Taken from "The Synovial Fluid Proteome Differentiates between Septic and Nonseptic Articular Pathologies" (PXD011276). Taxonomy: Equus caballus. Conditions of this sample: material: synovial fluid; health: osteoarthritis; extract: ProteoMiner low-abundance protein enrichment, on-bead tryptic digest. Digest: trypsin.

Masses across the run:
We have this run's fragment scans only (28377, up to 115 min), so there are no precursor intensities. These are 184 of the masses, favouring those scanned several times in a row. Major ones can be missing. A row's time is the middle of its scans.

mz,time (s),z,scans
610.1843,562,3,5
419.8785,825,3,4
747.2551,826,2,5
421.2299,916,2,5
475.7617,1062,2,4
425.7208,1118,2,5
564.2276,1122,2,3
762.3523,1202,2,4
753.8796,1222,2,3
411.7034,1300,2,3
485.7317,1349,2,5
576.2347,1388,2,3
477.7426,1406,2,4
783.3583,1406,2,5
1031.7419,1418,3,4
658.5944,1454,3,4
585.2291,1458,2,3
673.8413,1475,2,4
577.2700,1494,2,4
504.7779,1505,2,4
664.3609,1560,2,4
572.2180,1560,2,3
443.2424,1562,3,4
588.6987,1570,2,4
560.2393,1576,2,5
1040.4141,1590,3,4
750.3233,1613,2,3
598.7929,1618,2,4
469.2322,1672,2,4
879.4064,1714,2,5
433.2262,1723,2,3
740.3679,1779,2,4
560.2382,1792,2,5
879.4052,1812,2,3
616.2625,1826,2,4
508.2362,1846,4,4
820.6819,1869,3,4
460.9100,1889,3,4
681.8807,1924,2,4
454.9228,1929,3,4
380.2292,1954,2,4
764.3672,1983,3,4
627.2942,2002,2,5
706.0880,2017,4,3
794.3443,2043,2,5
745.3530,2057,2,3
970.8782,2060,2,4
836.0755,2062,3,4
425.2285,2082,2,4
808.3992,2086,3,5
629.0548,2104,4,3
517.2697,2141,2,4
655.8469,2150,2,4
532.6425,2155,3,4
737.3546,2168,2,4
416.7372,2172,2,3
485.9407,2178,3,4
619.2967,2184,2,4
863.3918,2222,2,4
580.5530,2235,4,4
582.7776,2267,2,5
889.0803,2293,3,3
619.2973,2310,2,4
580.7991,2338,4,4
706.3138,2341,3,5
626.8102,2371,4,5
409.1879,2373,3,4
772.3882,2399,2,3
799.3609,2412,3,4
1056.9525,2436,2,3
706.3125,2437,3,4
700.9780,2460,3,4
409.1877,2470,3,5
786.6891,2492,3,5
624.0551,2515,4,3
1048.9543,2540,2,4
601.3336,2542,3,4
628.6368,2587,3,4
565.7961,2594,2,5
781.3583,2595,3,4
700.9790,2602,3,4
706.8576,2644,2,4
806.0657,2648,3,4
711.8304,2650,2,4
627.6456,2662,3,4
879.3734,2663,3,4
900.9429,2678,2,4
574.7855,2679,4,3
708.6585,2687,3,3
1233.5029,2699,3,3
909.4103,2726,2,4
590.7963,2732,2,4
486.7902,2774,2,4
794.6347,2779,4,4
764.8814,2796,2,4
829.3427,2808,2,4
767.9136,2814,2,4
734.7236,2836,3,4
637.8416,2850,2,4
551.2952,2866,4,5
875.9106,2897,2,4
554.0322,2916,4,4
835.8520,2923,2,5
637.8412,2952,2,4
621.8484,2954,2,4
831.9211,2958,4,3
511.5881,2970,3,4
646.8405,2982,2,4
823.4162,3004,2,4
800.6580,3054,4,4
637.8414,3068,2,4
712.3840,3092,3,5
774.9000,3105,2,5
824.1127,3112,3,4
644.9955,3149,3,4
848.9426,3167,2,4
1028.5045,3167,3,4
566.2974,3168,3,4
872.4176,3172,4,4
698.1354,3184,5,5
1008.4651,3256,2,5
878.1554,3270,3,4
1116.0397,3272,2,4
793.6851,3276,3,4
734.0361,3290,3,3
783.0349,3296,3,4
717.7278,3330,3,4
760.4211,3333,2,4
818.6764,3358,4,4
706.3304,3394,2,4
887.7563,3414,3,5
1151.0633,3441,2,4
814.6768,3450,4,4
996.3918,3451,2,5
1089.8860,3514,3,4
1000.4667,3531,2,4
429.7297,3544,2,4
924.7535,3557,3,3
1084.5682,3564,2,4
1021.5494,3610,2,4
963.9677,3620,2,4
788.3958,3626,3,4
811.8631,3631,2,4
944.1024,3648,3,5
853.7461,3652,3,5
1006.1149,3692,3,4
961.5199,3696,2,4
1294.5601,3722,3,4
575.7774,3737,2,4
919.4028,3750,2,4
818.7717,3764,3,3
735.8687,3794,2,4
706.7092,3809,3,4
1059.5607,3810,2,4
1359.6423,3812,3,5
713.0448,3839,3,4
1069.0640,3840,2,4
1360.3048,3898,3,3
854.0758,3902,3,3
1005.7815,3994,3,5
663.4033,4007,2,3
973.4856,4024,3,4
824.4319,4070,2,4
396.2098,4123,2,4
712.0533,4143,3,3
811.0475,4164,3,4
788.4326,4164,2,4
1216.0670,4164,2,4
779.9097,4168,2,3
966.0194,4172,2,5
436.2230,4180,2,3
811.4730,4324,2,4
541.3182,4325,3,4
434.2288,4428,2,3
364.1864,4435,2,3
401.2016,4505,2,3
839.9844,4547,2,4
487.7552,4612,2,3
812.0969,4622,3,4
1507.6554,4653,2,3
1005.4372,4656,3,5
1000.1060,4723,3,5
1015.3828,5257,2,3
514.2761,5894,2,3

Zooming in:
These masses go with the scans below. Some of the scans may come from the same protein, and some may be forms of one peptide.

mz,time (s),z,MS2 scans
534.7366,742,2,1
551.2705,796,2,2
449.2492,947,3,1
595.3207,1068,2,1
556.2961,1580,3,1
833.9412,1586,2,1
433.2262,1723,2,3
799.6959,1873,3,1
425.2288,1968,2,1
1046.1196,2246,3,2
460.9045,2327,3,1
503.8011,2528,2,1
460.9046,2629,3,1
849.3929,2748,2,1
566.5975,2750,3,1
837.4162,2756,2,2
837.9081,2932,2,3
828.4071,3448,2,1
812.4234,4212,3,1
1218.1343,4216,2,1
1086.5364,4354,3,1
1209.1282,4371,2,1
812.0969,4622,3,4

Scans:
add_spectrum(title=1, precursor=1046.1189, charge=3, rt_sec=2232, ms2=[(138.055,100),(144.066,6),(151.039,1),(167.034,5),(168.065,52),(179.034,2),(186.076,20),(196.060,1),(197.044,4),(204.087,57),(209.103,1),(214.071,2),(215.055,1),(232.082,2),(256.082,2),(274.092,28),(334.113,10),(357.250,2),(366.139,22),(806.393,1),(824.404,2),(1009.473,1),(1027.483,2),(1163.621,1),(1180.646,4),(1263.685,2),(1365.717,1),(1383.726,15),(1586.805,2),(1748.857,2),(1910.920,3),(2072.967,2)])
Interpreted peaks:
y_3: 357.250
b_2: 209.103
b_7: 824.404
b_7-H2O: 806.393
ox HexNAc fragment: 138.055
ox HexNAc fragment: 144.066
ox HexNAc-2H2O: 168.065
ox HexNAc-H2O: 186.076
ox HexNAc: 204.087
ox NeuAc-H2O: 274.092
ox HexHexNAc: 366.139
Y0: 1180.646
Y1: 1383.726
Y2: 1586.805
Y3: 1748.857
Y4: 1910.920
Y5: 2072.967
Peptide: HANWTLTPLK with an N-glycan of about 1955 Da, composition not settled, taking the precursor as the M+1 isotope peak
Certainty: 0.90
Alternative assignments: none in contention
From: Paraoxonase (PON1, A0A9L0T0M3)

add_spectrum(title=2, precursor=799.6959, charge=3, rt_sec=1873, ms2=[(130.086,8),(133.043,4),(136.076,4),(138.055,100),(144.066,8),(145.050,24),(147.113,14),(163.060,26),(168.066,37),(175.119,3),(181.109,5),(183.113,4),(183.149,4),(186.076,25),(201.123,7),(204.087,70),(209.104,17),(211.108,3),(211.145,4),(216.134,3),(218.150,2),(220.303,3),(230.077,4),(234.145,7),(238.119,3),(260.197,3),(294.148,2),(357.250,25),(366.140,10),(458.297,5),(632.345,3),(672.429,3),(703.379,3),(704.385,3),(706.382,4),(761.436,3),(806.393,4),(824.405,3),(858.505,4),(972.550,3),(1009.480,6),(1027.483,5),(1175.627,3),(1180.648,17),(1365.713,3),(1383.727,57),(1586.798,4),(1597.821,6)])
Interpreted peaks:
y_1: 147.113
y_2: 260.197
y_3: 357.250
y_4: 458.297
y_6: 672.429
y_7: 858.505
y_8: 972.550
b_2: 209.104
b_7: 824.405
y_1-NH3: 130.086
b_7-H2O: 806.393
a_2: 181.109
ox HexNAc fragment: 138.055
ox HexNAc fragment: 144.066
ox HexNAc-2H2O: 168.066
ox HexNAc-H2O: 186.076
ox HexNAc: 204.087
ox HexHexNAc: 366.140
Y0: 1180.648
Y1: 1383.727
Y2: 1586.798
internal PL-CO: 183.149
internal PL: 211.145
Peptide: HAN[Glycan:HexNAc2Hex5]WTLTPLK
Certainty: 0.90
Alternative assignments: none in contention
From: Paraoxonase (PON1, A0A9L0T0M3)

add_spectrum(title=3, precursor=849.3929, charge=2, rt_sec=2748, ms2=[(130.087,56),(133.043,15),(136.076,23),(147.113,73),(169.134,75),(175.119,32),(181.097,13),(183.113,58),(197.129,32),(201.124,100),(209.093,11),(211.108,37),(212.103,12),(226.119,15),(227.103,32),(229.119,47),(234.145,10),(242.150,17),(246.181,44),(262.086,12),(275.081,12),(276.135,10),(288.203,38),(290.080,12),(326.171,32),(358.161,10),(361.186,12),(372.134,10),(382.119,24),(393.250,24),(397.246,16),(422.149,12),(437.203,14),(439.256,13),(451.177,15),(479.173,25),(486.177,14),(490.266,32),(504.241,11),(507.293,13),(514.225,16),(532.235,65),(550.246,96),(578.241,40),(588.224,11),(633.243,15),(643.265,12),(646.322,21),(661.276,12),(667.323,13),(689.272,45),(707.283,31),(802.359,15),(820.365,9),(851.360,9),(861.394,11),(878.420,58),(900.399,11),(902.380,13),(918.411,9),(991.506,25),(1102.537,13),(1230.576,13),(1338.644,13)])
Interpreted peaks:
y_1: 147.113
y_2: 246.181
y_3: 393.250
y_4: 507.293
y_5: 667.323
y_7: 878.420
y_8: 991.506
b_2: 229.119
b_3: 382.119
b_4: 479.173
b_5: 578.241
b_6: 707.283
b_7: 820.365
y_1-NH3: 130.087
y_4-NH3: 490.266
y_7-NH3: 861.394
y_9-H2O: 1102.537
b_2-H2O: 211.108
b_6-H2O: 689.272
b_7-H2O: 802.359
a_2: 201.124
a_4: 451.177
a_5: 550.246
internal PV-CO: 169.134
internal PV: 197.129
internal PN: 212.103
internal NC[Carbamidomethyl]: 275.081
internal PVE: 326.171
internal NFV: 361.186
internal PNC[Carbamidomethyl]: 372.134
internal C[Carbamidomethyl]NF: 422.149
internal PVEL: 439.256
internal PNC[Carbamidomethyl]N: 486.177
internal PNC[Carbamidomethyl]NF: 633.243
C(cam) immonium: 133.043
Peptide: EVEPVELPNC[Carbamidomethyl]NFVK with an aluminium ion in place of three protons (+23.958 Da); the site is not settled
Certainty: 0.90
Alternative assignments: none in contention
From: Paraoxonase (PON1, A0A9L0T0M3)

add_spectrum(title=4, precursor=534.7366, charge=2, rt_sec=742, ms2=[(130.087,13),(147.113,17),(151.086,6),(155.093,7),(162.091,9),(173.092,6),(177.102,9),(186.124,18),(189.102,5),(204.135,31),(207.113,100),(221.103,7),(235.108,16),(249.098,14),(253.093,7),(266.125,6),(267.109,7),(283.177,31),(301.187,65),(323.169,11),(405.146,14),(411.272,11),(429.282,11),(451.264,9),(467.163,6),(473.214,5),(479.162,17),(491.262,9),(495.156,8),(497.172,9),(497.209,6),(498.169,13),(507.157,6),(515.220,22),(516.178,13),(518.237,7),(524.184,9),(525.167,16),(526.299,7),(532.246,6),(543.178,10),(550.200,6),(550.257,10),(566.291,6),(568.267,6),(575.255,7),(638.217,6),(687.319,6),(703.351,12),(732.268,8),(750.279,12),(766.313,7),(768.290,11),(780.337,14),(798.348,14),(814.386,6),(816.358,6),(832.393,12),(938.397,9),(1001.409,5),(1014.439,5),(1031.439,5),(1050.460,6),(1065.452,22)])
Interpreted peaks:
y_1: 147.113
y_2: 204.135
y_3: 301.187
y_4: 429.282
b_2: 235.108
b_4: 525.167
b_6: 768.290
y_1-NH3: 130.087
y_2-H2O: 186.124
y_3-H2O: 283.177
y_4-H2O: 411.272
y_5-H2O: 526.299
y_7-H2O: 816.358
b_4-H2O: 507.157
b_6-H2O: 750.279
a_2: 207.113
a_4: 497.172
Peptide: SFEHDKPGK + an aluminium ion in place of three protons (+23.958 Da) (site open)
Certainty: 0.90
Alternative assignments: none in contention
From: Paraoxonase (PON1, A0A9L0T0M3)

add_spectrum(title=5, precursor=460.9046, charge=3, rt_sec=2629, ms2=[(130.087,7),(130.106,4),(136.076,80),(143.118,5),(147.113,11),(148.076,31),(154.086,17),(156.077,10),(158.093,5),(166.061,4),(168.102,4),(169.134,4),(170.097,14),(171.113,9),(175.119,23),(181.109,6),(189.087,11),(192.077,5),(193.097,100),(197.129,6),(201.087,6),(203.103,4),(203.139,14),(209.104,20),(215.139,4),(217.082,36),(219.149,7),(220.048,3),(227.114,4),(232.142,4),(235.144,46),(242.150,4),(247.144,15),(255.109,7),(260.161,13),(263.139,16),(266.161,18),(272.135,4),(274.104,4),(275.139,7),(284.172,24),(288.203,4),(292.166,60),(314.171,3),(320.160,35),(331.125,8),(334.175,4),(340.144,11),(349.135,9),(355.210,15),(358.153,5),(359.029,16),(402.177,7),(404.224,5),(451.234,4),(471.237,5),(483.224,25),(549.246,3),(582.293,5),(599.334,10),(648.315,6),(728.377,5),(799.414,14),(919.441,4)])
Interpreted peaks:
y_1: 147.113
y_2: 284.172
y_3: 355.210
y_5: 599.334
y_6: 728.377
y_7: 799.414
b_2: 320.160
b_3: 483.224
b_4: 582.293
y_1-NH3: 130.087
y_2-H2O: 266.161
a_1: 193.097
a_2: 292.166
internal VA-CO: 143.118
internal VA: 171.113
internal AH-CO: 181.109
internal AE: 201.087
internal AH: 209.104
internal VY-CO: 235.144
internal VY: 263.139
internal AEL: 314.171
internal YVA: 334.175
internal MAH: 340.144
Y immonium: 136.076
Peptide: [Carbamidomethyl]-YVYVAELMAHK
Certainty: 0.70
Alternative assignments: another sequence or form (0.30)
From: Paraoxonase (PON1, A0A9L0T0M3), if the peptide is right

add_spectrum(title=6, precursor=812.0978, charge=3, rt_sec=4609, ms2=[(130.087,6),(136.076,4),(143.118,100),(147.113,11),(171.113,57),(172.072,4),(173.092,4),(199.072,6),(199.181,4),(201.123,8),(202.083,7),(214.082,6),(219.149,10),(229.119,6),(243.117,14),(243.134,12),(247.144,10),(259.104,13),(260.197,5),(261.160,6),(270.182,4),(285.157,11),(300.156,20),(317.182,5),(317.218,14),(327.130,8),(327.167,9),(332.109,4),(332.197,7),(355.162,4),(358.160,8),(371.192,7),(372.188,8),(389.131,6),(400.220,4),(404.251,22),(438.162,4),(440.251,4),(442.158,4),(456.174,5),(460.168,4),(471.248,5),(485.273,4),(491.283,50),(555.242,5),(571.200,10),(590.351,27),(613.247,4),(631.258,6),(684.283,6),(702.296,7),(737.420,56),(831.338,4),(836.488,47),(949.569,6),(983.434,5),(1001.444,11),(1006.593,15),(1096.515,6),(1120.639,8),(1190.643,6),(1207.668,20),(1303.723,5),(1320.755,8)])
Interpreted peaks:
y_1: 147.113
y_2: 260.197
y_3: 317.218
y_4: 404.251
y_5: 491.283
y_6: 590.351
y_7: 737.420
y_8: 836.488
y_9: 949.569
y_10: 1006.593
y_11: 1120.639
y_12: 1207.668
y_13: 1320.755
b_2: 171.113
b_3: 300.156
b_4: 371.192
b_10: 1001.444
y_1-NH3: 130.087
y_12-NH3: 1190.643
y_13-NH3: 1303.723
b_10-H2O: 983.434
b_11-H2O: 1096.515
a_2: 143.118
internal NG: 172.072
internal LS: 201.123
internal SN: 202.083
internal VF-CO: 219.149
internal DL: 229.119
internal IE: 243.134
internal VF: 247.144
internal SNG: 259.104
internal GLV: 270.182
internal NGL: 285.157
internal SED: 332.109
internal EDL: 358.160
internal LSNG: 372.188
internal GSED: 389.131
internal DLEI: 471.248
Peptide: GIEAGSEDLEILSNGLVFVSSGLK
Certainty: 0.99
Alternative assignments: none in contention
From: Paraoxonase (PON1, A0A9L0T0M3)

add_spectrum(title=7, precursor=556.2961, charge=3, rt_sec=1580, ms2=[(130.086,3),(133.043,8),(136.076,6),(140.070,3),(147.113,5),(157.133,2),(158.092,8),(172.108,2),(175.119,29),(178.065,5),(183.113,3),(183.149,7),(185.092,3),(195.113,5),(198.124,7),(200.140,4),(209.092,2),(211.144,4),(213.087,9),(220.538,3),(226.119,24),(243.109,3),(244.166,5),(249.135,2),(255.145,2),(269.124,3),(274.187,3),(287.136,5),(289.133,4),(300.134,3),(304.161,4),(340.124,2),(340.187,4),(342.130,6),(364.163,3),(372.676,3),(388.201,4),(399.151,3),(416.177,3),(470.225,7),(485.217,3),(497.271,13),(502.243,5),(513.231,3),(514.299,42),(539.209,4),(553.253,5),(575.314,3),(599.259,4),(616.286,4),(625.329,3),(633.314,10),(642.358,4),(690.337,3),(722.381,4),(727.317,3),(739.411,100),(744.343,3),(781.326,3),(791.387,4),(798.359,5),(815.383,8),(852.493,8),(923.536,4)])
Interpreted peaks:
y_1: 175.119
y_2: 304.161
y_4: 514.299
y_5: 642.358
y_6: 739.411
y_7: 852.493
y_8: 923.536
b_2: 289.133
b_3: 388.201
b_4: 502.243
b_5: 616.286
b_6: 744.343
b_6++: 372.676
b_7: 815.383
y_1-NH3: 158.092
y_2-NH3: 287.136
y_4-NH3: 497.271
y_5-NH3: 625.329
y_6-NH3: 722.381
b_4-NH3: 485.217
b_5-NH3: 599.259
b_5-NH3++: 300.134
b_6-NH3: 727.317
b_6-NH3++: 364.163
b_7-NH3: 798.359
a_1: 133.043
internal LP-CO: 183.149
internal PQ-CO: 198.124
internal LP: 211.144
internal PQ: 226.119
internal NQ: 243.109
internal PIE: 340.187
Peptide: C[Carbamidomethyl]KVNNQALPQPIER
Certainty: 0.99
Alternative assignments: none in contention
From: Immunoglobulin heavy constant mu (IGHM, A0A3Q2I9S7)

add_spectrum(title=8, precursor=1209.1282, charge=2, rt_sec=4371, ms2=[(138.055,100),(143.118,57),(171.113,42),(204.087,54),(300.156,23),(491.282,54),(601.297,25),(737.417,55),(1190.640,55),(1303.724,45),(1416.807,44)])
Interpreted peaks:
y_5: 491.282
y_7: 737.417
y_12: 1190.640
y_13: 1303.724
y_14: 1416.807
b_2: 171.113
b_3: 300.156
a_2: 143.118
Peptide: GIEAGSEDLEILSN[Ammonia-loss]GLVFVSSGLK
Certainty: 0.35
Alternative assignments: another sequence or form (0.65)
From: Paraoxonase (PON1, A0A9L0T0M3), if the peptide is right

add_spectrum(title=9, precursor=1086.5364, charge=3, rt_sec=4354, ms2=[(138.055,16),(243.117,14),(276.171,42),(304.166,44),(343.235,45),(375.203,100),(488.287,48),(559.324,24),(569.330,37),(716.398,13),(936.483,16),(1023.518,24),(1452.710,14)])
Interpreted peaks:
y_3: 343.235
y_5: 569.330
y_6: 716.398
y_8: 936.483
y_9: 1023.518
y_13: 1452.710
b_2: 304.166
b_3: 375.203
b_4: 488.287
b_5: 559.324
a_2: 276.171
Peptide: [Carbamidomethyl]-VFALAPGC[Carbamidomethyl]GTTSDSTVALGC[Carbamidomethyl]LVSGYFPEPVK
Certainty: 0.40
Alternative assignments: another sequence or form (0.60)
From: Immunoglobulin heavy constant mu (IGHM, A0A3Q2I9S7), if the peptide is right

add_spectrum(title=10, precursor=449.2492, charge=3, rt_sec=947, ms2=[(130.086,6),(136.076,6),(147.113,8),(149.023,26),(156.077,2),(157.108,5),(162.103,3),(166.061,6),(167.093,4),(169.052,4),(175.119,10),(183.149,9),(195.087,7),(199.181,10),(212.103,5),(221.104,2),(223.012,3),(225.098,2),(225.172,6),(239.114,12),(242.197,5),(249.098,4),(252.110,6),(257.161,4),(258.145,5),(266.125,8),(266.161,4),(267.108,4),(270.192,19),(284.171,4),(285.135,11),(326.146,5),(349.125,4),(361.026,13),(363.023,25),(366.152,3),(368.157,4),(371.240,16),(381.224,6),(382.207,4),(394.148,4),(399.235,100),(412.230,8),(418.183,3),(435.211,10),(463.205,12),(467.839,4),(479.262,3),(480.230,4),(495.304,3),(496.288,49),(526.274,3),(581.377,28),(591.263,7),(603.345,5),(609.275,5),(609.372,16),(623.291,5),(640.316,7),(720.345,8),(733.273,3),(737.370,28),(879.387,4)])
Interpreted peaks:
y_1: 147.113
y_3: 412.230
y_4: 526.274
y_5: 640.316
y_6: 737.370
b_2: 270.192
b_3: 399.235
b_4: 496.288
b_5: 609.372
y_1-NH3: 130.086
y_2-H2O: 257.161
y_2-NH3: 258.145
y_5-NH3: 623.291
y_6-NH3: 720.345
b_3-H2O: 381.224
b_3-NH3: 382.207
b_4-NH3: 479.262
a_2: 242.197
a_3: 371.240
a_5: 581.377
internal PN: 212.103
internal NH: 252.110
internal HQ: 266.125
internal PNN: 326.146
internal NNH: 366.152
internal PNNH: 463.205
internal PNNHQ: 591.263
Peptide: RIEPIPNNHQK
Certainty: 0.99
Alternative assignments: none in contention
From: Immunoglobulin heavy constant mu (IGHM, A0A3Q2I9S7)

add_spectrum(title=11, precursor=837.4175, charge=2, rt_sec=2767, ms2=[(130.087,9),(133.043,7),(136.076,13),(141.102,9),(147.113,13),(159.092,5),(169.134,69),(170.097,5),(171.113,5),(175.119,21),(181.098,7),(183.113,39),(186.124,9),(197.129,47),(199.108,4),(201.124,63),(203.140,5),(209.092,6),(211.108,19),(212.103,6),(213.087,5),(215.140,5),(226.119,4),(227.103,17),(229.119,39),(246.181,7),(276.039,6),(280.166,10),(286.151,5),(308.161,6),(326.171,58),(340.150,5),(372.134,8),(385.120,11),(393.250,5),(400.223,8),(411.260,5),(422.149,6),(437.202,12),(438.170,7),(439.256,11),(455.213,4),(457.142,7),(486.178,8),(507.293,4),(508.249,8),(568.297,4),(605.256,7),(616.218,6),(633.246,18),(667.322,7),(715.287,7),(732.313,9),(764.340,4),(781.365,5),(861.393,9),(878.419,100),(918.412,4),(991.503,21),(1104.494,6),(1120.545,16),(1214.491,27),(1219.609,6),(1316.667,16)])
Compared with scan 3, the neutral mass is about 23.95 Da lighter. Shared peaks include scan 3's b_2, y_1, y_2, y_3, y_4, y_5, y_7 and y_8. Moved by the same mass: that scan's b_4 to 455.213.
Interpreted peaks:
y_1: 147.113
y_2: 246.181
y_3: 393.250
y_4: 507.293
y_5: 667.322
y_6: 781.365
y_7: 878.419
y_8: 991.503
y_9: 1120.545
y_10: 1219.609
y_11: 1316.667
b_2: 229.119
b_4: 455.213
y_1-NH3: 130.087
y_6-NH3: 764.340
y_7-NH3: 861.393
b_2-H2O: 211.108
b_3-H2O: 340.150
b_4-H2O: 437.202
a_2: 201.124
internal PV-CO: 169.134
internal PV: 197.129
internal EP-CO: 199.108
internal EP-H2O: 209.092
internal PN: 212.103
internal EP: 227.103
internal VEP-H2O: 308.161
internal VEP: 326.171
internal PNC[Carbamidomethyl]: 372.134
internal C[Carbamidomethyl]NF: 422.149
internal PVEL: 439.256
internal PNC[Carbamidomethyl]N: 486.178
internal PNC[Carbamidomethyl]NF: 633.246
internal PNC[Carbamidomethyl]NFV: 732.313
C(cam) immonium: 133.043
Peptide: EVEPVELPNC[Carbamidomethyl]NFVK
Certainty: 0.99
Alternative assignments: none in contention
From: Paraoxonase (PON1, A0A9L0T0M3)

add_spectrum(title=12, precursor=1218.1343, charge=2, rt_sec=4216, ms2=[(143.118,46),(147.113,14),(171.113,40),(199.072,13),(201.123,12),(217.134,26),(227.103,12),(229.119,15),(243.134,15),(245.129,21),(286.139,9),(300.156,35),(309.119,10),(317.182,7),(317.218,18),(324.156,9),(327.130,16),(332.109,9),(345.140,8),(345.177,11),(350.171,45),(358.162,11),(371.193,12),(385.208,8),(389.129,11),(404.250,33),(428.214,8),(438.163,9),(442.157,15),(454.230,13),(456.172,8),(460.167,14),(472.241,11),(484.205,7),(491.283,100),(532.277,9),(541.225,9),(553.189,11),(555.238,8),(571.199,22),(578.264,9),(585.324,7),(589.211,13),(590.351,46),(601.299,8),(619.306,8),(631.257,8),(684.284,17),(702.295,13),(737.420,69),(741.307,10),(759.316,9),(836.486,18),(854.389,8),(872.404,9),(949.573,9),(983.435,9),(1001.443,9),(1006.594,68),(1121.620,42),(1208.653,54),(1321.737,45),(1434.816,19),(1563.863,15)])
Against scan 6, the neutral mass is about 0.98 Da heavier. Shared peaks include that scan's y_3, y_4, y_5, y_6, y_7, y_8, y_9 and y_10. Moved by the same mass: scan 6's y_11 to 1121.620, y_12 to 1208.653, y_13 to 1321.737.
Interpreted peaks:
y_1: 147.113
y_3: 317.218
y_4: 404.250
y_5: 491.283
y_6: 590.351
y_7: 737.420
y_8: 836.486
y_9: 949.573
y_10: 1006.594
y_11: 1121.620
y_12: 1208.653
y_13: 1321.737
y_14: 1434.816
y_15: 1563.863
b_2: 171.113
b_3: 300.156
b_4: 371.193
b_5: 428.214
b_8: 759.316
b_9: 872.404
b_10: 1001.443
b_8-H2O: 741.307
b_9-H2O: 854.389
b_10-H2O: 983.435
a_2: 143.118
internal LS: 201.123
internal DL: 229.119
internal IE: 243.134
internal N[Deamidated]GL: 286.139
internal SED: 332.109
internal EAGS: 345.140
internal SSGL: 345.177
internal EDL: 358.162
internal N[Deamidated]GLV: 385.208
internal GSED: 389.129
Peptide: GIEAGSEDLEILSN[Deamidated]GLVFVSSGLK
Certainty: 0.99
Alternative assignments: none in contention
From: Paraoxonase (PON1, A0A9L0T0M3)

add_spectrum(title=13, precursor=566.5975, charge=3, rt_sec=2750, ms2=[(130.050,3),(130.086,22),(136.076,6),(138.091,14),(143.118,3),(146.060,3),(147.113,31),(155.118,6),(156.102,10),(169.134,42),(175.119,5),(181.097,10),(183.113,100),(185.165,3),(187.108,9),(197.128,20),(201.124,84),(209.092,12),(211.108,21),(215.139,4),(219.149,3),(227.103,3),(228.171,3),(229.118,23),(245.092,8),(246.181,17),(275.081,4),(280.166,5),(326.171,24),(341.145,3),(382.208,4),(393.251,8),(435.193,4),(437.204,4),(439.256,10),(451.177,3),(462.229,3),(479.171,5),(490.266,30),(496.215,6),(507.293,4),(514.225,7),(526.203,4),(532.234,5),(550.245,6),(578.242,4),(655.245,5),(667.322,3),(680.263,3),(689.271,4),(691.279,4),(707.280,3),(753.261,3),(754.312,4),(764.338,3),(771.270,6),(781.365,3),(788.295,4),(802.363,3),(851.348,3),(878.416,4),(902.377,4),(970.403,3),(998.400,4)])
The same neutral mass as scan 3, at another charge and at about the same time. Recurring here: scan 3's b_5, b_6, y_1, y_2, y_3, y_4, y_5 and y_7.
Interpreted peaks:
y_1: 147.113
y_2: 246.181
y_3: 393.251
y_3++: 197.128
y_4: 507.293
y_5: 667.322
y_6: 781.365
y_7: 878.416
b_2: 229.118
b_4: 479.171
b_5: 578.242
b_6: 707.280
y_1-NH3: 130.086
y_2-H2O: 228.171
y_4-NH3: 490.266
y_6-NH3: 764.338
b_2-H2O: 211.108
b_6-H2O: 689.271
b_7-H2O: 802.363
a_2: 201.124
a_4: 451.177
a_5: 550.245
internal NC[Carbamidomethyl]: 275.081
internal PVE: 326.171
internal PVEL: 439.256
Peptide: EVEPVELPNC[Carbamidomethyl]NFVK and an aluminium ion in place of three protons (+23.958 Da), position not fixed by the fragments
Certainty: 0.90
Alternative assignments: none in contention
From: Paraoxonase (PON1, A0A9L0T0M3)

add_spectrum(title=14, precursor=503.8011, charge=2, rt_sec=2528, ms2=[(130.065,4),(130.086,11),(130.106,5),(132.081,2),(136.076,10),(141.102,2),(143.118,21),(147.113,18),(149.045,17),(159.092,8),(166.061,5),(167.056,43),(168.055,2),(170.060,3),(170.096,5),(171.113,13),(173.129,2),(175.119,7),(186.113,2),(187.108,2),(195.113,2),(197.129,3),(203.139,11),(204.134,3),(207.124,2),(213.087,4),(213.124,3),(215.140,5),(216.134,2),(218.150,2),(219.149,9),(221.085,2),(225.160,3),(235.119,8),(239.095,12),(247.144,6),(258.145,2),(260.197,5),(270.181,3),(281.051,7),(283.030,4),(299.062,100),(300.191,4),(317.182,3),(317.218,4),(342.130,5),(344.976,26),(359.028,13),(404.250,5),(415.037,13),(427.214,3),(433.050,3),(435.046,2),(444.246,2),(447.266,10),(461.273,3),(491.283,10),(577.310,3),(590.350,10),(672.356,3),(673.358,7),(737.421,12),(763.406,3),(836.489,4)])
Against scan 6, the neutral mass is about 1427.68 Da lighter. The peaks in common include that scan's y_1, y_2, y_3, y_4, y_5, y_6, y_7 and y_8.
Interpreted peaks:
y_1: 147.113
y_2: 260.197
y_3: 317.218
y_4: 404.250
y_5: 491.283
y_6: 590.350
y_7: 737.421
y_8: 836.489
b_2: 171.113
b_3: 270.181
y_1-NH3: 130.086
y_3-NH3: 300.191
a_2: 143.118
internal SGL: 258.145
Peptide: GLVFVSSGLK
Certainty: 0.99
Alternative assignments: none in contention
From: Paraoxonase (PON1, A0A9L0T0M3)

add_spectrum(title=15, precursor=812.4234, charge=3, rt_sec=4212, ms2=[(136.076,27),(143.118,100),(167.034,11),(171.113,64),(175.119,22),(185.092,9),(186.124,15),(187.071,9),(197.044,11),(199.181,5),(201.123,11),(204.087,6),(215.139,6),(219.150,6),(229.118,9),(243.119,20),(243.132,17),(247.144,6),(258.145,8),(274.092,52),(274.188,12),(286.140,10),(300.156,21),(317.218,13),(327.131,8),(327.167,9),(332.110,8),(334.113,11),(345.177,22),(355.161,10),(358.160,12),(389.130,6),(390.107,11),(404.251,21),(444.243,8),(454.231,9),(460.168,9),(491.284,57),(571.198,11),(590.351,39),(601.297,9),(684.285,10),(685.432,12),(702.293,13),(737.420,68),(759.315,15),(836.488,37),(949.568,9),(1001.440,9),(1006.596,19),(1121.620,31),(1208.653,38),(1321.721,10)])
Same neutral mass as scan 12, at another charge and at about the same time. Recurring here: scan 12's y_5, y_6, y_7, y_8, y_9, y_10, y_11 and y_12.
Interpreted peaks:
y_3: 317.218
y_4: 404.251
y_5: 491.284
y_6: 590.351
y_7: 737.420
y_8: 836.488
y_9: 949.568
y_10: 1006.596
y_11: 1121.620
y_12: 1208.653
b_2: 171.113
b_3: 300.156
b_8: 759.315
b_10: 1001.440
a_2: 143.118
internal LS: 201.123
internal IE-CO: 215.139
internal VF-CO: 219.150
internal DL: 229.118
internal IE: 243.132
internal VF: 247.144
internal SGL: 258.145
internal N[Deamidated]GL: 286.140
internal SED: 332.110
internal SSGL: 345.177
internal EDL: 358.160
internal GSED: 389.130
Peptide: GIEAGSEDLEILSN[Deamidated]GLVFVSSGLK
Certainty: 0.99
Alternative assignments: none in contention
From: Paraoxonase (PON1, A0A9L0T0M3)

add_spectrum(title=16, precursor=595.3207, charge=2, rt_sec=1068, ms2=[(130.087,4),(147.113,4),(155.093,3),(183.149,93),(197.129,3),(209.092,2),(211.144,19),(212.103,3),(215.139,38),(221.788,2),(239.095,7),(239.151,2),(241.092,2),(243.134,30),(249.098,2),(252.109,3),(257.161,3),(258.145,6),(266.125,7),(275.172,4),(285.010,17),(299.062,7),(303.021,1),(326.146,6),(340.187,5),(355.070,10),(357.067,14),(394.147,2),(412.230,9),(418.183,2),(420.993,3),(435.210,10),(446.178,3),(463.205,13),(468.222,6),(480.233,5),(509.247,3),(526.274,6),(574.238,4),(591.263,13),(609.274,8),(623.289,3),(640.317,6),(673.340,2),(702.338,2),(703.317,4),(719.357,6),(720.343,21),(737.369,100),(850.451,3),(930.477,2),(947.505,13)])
Relative to scan 10, this peptide measures about 156.10 Da lighter. Shared peaks include scan 10's y_1, y_3, y_4, y_5 and y_6. Shifted by that mass: scan 10's b_3 to 243.134 (b_2 here), b_4 to 340.187 (b_3 here).
Interpreted peaks:
y_1: 147.113
y_2: 275.172
y_3: 412.230
y_4: 526.274
y_5: 640.317
y_6: 737.369
y_7: 850.451
y_8: 947.505
b_2: 243.134
b_3: 340.187
y_1-NH3: 130.087
y_2-H2O: 257.161
y_2-NH3: 258.145
y_4-NH3: 509.247
y_5-NH3: 623.289
y_6-NH3: 720.343
y_8-NH3: 930.477
a_2: 215.139
internal PI-CO: 183.149
internal PI: 211.144
internal PN: 212.103
internal NH: 252.109
internal HQ: 266.125
internal PNN: 326.146
internal PNNH: 463.205
internal PNNHQ: 591.263
internal PIPNNH: 673.340
Peptide: IEPIPNNHQK
Certainty: 0.99
Alternative assignments: none in contention
From: Immunoglobulin heavy constant mu (IGHM, A0A3Q2I9S7)

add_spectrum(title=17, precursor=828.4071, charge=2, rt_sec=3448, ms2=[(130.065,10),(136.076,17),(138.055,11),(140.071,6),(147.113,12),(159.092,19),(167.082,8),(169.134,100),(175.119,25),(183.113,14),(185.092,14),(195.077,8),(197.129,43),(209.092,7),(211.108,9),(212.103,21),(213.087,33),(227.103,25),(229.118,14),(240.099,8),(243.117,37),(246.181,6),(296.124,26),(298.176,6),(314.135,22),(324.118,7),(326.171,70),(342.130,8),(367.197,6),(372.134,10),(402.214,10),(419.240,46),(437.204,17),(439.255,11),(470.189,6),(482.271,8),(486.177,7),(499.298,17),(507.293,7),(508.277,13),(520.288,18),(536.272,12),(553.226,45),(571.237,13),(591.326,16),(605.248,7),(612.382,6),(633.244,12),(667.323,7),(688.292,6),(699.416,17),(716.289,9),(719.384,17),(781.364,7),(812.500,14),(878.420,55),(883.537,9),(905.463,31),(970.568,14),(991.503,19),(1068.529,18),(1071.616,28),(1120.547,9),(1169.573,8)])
Compared with scan 11, this peptide measures about 18.02 Da lighter. Recurring here: that scan's y_1, y_2, y_4, y_5, y_6, y_7, y_8 and y_9. Shifted by that mass: that scan's b_4 to 437.204.
Interpreted peaks:
y_1: 147.113
y_2: 246.181
y_4: 507.293
y_5: 667.323
y_6: 781.364
y_7: 878.420
y_8: 991.503
y_9: 1120.547
b_2: 229.118
b_4: 437.204
b_5: 536.272
b_2-H2O: 211.108
a_5: 508.277
Peptide: EVE[Dehydrated]PVELPNC[Carbamidomethyl]NFVK
Certainty: 0.65
Alternative assignments: EVEPVE[Dehydrated]LPNC[Carbamidomethyl]NFVK (0.15); another sequence or form (0.20)
From: Paraoxonase (PON1, A0A9L0T0M3), if the peptide is right

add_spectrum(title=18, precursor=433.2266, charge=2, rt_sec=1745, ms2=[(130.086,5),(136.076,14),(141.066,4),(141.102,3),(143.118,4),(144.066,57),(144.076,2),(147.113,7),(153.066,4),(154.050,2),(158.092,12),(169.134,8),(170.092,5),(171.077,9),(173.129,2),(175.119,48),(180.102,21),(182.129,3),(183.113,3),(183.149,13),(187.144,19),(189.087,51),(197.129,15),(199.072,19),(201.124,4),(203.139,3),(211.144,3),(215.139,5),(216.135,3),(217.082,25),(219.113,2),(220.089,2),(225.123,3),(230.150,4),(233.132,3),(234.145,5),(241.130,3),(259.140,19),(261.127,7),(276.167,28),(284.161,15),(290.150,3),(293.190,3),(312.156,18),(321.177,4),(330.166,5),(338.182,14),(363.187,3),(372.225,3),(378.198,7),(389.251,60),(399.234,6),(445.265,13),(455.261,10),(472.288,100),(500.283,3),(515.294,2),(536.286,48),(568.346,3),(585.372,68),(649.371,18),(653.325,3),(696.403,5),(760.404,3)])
Interpreted peaks:
y_1: 175.119
y_2: 276.167
y_3: 389.251
y_4: 536.286
y_5: 649.371
b_2: 217.082
b_3: 330.166
y_1-NH3: 158.092
y_2-NH3: 259.140
y_3-NH3: 372.225
y_4-CH4SO: 472.288
y_5-CH4SO: 585.372
b_2-H2O: 199.072
b_3-H2O: 312.156
a_2: 189.087
internal TL-CO: 187.144
internal TL-H2O: 197.129
internal TL: 215.139
internal LM[Oxidation]-CO: 233.132
internal LM[Oxidation]: 261.127
Peptide: DTLM[Oxidation]ITR
Certainty: 0.99
Alternative assignments: none in contention
From: Immunoglobulin heavy constant mu (IGHM, A0A3Q2I9S7)

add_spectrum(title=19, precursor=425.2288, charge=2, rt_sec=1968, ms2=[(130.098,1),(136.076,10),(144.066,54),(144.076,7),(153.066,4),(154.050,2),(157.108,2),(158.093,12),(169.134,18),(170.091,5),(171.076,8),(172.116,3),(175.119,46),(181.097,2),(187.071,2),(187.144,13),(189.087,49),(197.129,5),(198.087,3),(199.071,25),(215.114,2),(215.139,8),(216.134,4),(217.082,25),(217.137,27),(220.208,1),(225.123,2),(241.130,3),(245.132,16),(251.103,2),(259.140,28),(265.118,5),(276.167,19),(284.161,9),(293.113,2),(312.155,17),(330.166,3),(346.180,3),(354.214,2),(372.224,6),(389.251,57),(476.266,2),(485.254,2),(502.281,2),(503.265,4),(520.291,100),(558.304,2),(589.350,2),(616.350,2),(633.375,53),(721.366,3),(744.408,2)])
Relative to scan 18, this peptide measures about 16.00 Da lighter. Shared peaks include that scan's b_2, b_3, y_1, y_2 and y_3. Moved by the same mass: scan 18's y_4 to 520.291, y_5 to 633.375.
Interpreted peaks:
y_1: 175.119
y_2: 276.167
y_3: 389.251
y_4: 520.291
y_5: 633.375
b_2: 217.082
b_3: 330.166
y_1-H2O: 157.108
y_1-NH3: 158.093
y_2-NH3: 259.140
y_3-NH3: 372.224
y_4-H2O: 502.281
y_4-NH3: 503.265
y_5-NH3: 616.350
b_2-H2O: 199.071
b_3-H2O: 312.155
a_2: 189.087
internal TL-CO: 187.144
internal TL-H2O: 197.129
internal TL: 215.139
internal LM-CO: 217.137
internal LM: 245.132
internal TLM: 346.180
Peptide: DTLMITR
Certainty: 0.99
Alternative assignments: none in contention
From: Immunoglobulin heavy constant mu (IGHM, A0A3Q2I9S7)

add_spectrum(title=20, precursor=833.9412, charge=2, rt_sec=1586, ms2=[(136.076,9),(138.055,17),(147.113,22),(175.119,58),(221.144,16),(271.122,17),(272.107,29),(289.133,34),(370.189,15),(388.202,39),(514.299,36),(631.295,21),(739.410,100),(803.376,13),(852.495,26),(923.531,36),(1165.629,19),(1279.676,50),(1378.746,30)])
Same neutral mass as scan 7, in a different charge state and at about the same time. The peaks in common include that scan's b_2, b_3, y_1, y_4, y_6, y_7 and y_8.
Interpreted peaks:
y_1: 175.119
y_4: 514.299
y_6: 739.410
y_7: 852.495
y_8: 923.531
y_10: 1165.629
y_11: 1279.676
y_12: 1378.746
b_2: 289.133
b_3: 388.202
b_2-H2O: 271.122
b_2-NH3: 272.107
b_3-H2O: 370.189
Peptide: C[Carbamidomethyl]KVNNQALPQPIER
Certainty: 0.99
Alternative assignments: none in contention
From: Immunoglobulin heavy constant mu (IGHM, A0A3Q2I9S7)

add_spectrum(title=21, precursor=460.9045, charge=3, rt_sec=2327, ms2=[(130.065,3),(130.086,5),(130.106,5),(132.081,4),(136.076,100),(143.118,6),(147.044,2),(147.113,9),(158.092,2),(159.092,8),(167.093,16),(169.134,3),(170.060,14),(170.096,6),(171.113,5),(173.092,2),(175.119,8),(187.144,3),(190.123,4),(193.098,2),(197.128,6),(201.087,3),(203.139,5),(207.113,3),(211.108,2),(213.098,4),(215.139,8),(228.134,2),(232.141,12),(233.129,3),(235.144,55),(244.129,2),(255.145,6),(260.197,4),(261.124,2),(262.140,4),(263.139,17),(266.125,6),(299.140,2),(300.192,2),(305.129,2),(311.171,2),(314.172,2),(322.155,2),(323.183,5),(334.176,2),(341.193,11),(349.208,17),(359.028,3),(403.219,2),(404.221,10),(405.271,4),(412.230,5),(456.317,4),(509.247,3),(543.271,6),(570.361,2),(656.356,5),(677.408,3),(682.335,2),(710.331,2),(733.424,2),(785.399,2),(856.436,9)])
Interpreted peaks:
y_1: 147.113
y_2: 341.193
y_3: 412.230
y_4: 543.271
y_5: 656.356
y_6: 785.399
y_7: 856.436
b_2: 263.139
y_1-NH3: 130.086
y_2-H2O: 323.183
a_2: 235.144
internal VA-CO: 143.118
internal VA: 171.113
internal AE-CO: 173.092
internal AE: 201.087
internal AH[Carbamidomethyl]: 266.125
internal AEL: 314.172
internal YVA: 334.176
Y immonium: 136.076
Peptide: YVYVAELMAH[Carbamidomethyl]K
Certainty: 0.90
Alternative assignments: none in contention
From: Paraoxonase (PON1, A0A9L0T0M3)

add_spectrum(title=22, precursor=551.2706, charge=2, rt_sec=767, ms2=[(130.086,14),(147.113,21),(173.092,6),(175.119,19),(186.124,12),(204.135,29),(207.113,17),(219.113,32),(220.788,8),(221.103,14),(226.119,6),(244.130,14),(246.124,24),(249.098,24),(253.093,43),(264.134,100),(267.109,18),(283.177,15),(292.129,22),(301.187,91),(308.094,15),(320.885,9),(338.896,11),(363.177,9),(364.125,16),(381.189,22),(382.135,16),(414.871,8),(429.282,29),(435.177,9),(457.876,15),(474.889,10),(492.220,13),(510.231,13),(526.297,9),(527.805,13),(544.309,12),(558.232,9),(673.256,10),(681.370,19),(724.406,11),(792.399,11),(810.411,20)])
Against scan 4, this peptide measures about 33.07 Da heavier. The peaks in common include scan 4's y_1, y_2, y_3 and y_4. Moved by the same mass: scan 4's b_4 to 558.232.
Interpreted peaks:
y_1: 147.113
y_2: 204.135
y_3: 301.187
y_4: 429.282
y_5: 544.309
y_6: 681.370
y_7: 810.411
b_2: 292.129
b_4: 558.232
b_5: 673.256
y_1-NH3: 130.086
y_2-H2O: 186.124
y_3-H2O: 283.177
y_5-H2O: 526.297
y_7-H2O: 792.399
a_2: 264.134
internal DK: 244.130
internal EH-H2O: 249.098
internal HD: 253.093
internal EH: 267.109
internal EHD-H2O: 364.125
internal HDK: 381.189
internal EHD: 382.135
internal EHDK: 510.231
Peptide: [Carbamidomethyl]-SFEHDKPGK
Certainty: 0.75
Alternative assignments: another sequence or form (0.25)
From: Paraoxonase (PON1, A0A9L0T0M3), if the peptide is right

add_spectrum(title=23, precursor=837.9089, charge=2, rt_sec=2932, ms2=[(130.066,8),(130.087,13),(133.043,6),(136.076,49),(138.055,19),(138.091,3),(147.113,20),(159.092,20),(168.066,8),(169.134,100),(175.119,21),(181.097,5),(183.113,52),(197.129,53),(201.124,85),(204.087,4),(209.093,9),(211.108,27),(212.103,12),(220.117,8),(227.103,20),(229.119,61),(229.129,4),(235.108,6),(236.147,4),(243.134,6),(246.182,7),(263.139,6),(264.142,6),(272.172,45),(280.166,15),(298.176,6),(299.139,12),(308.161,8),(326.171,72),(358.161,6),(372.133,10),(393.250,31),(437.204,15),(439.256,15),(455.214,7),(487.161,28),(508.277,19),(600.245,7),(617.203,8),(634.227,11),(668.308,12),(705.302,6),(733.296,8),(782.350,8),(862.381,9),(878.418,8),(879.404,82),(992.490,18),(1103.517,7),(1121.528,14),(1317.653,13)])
Compared with scan 11, this peptide measures about 0.98 Da heavier. Recurring here: scan 11's b_2, b_4, y_1, y_2 and y_3. Shifted by that mass: that scan's y_4 to 508.277, y_5 to 668.308, y_6 to 782.350, y_7 to 879.404, y_8 to 992.490.
Interpreted peaks:
y_1: 147.113
y_2: 246.182
y_3: 393.250
y_4: 508.277
y_5: 668.308
y_6: 782.350
y_7: 879.404
y_8: 992.490
y_9: 1121.528
y_11: 1317.653
b_2: 229.119
b_3: 358.161
b_4: 455.214
y_1-NH3: 130.087
y_7-NH3: 862.381
y_9-H2O: 1103.517
b_2-H2O: 211.108
b_4-H2O: 437.204
a_2: 201.124
internal VEP-H2O: 308.161
internal VEP: 326.171
internal PNC[Carbamidomethyl]: 372.133
internal PVEL: 439.256
internal PNC[Carbamidomethyl]N[Deamidated]: 487.161
internal PNC[Carbamidomethyl]N[Deamidated]F: 634.227
internal PNC[Carbamidomethyl]N[Deamidated]FV: 733.296
C(cam) immonium: 133.043
Peptide: EVEPVELPNC[Carbamidomethyl]N[Deamidated]FVK
Certainty: 0.99
Alternative assignments: none in contention
From: Paraoxonase (PON1, A0A9L0T0M3)

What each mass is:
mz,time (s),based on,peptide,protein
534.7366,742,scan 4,"SFEHDKPGK and an aluminium ion in place of three protons (+23.958 Da), position not fixed by the fragments",PON1
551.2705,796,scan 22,[Carbamidomethyl]-SFEHDKPGK (uncertain),"PON1, if the peptide is right"
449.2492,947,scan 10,RIEPIPNNHQK,IGHM
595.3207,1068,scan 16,IEPIPNNHQK,IGHM
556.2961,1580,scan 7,C[Carbamidomethyl]KVNNQALPQPIER,IGHM
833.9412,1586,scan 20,C[Carbamidomethyl]KVNNQALPQPIER,IGHM
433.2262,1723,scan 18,DTLM[Oxidation]ITR,IGHM
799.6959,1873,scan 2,HAN[Glycan:HexNAc2Hex5]WTLTPLK,PON1
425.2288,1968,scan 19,DTLMITR,IGHM
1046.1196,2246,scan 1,"HANWTLTPLK, glycosylated (about 1955 Da of glycan, composition uncertain), taking the precursor as the M+1 isotope peak",PON1
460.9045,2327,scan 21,YVYVAELMAH[Carbamidomethyl]K,PON1
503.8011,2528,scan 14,GLVFVSSGLK,PON1
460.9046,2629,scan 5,[Carbamidomethyl]-YVYVAELMAHK (uncertain),"PON1, if the peptide is right"
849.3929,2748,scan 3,EVEPVELPNC[Carbamidomethyl]NFVK with an aluminium ion in place of three protons (+23.958 Da) (unlocalised),PON1
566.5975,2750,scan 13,"EVEPVELPNC[Carbamidomethyl]NFVK and an aluminium ion in place of three protons (+23.958 Da), position not fixed by the fragments",PON1
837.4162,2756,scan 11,EVEPVELPNC[Carbamidomethyl]NFVK,PON1
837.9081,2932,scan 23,EVEPVELPNC[Carbamidomethyl]N[Deamidated]FVK,PON1
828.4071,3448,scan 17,EVE[Dehydrated]PVELPNC[Carbamidomethyl]NFVK (uncertain),"PON1, if the peptide is right"
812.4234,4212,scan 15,GIEAGSEDLEILSN[Deamidated]GLVFVSSGLK,PON1
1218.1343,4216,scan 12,GIEAGSEDLEILSN[Deamidated]GLVFVSSGLK,PON1
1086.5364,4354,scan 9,[Carbamidomethyl]-VFALAPGC[Carbamidomethyl]GTTSDSTVALGC[Carbamidomethyl]LVSGYFPEPVK (only a guess),"IGHM, if the peptide is right"
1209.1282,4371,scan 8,GIEAGSEDLEILSN[Ammonia-loss]GLVFVSSGLK (only a guess),"PON1, if the peptide is right"
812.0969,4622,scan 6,GIEAGSEDLEILSNGLVFVSSGLK,PON1

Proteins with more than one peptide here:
- Scans 1, 2, 3, 4, 6, 11, 12, 13, 14, 15, 21 and 23: 6 peptides of Paraoxonase (PON1, A0A9L0T0M3). These scans cover residues 33-70, 76-84, 234-244 and 251-260 of its 355 residues. Scans 5, 8, 17 and 22 may belong here too.
- Scans 7, 10, 16, 18, 19 and 20: 4 peptides of Immunoglobulin heavy constant mu (IGHM, A0A3Q2I9S7). These scans cover residues 125-135, 165-171 and 237-250 of its 453 residues. Scan 9 may belong here too.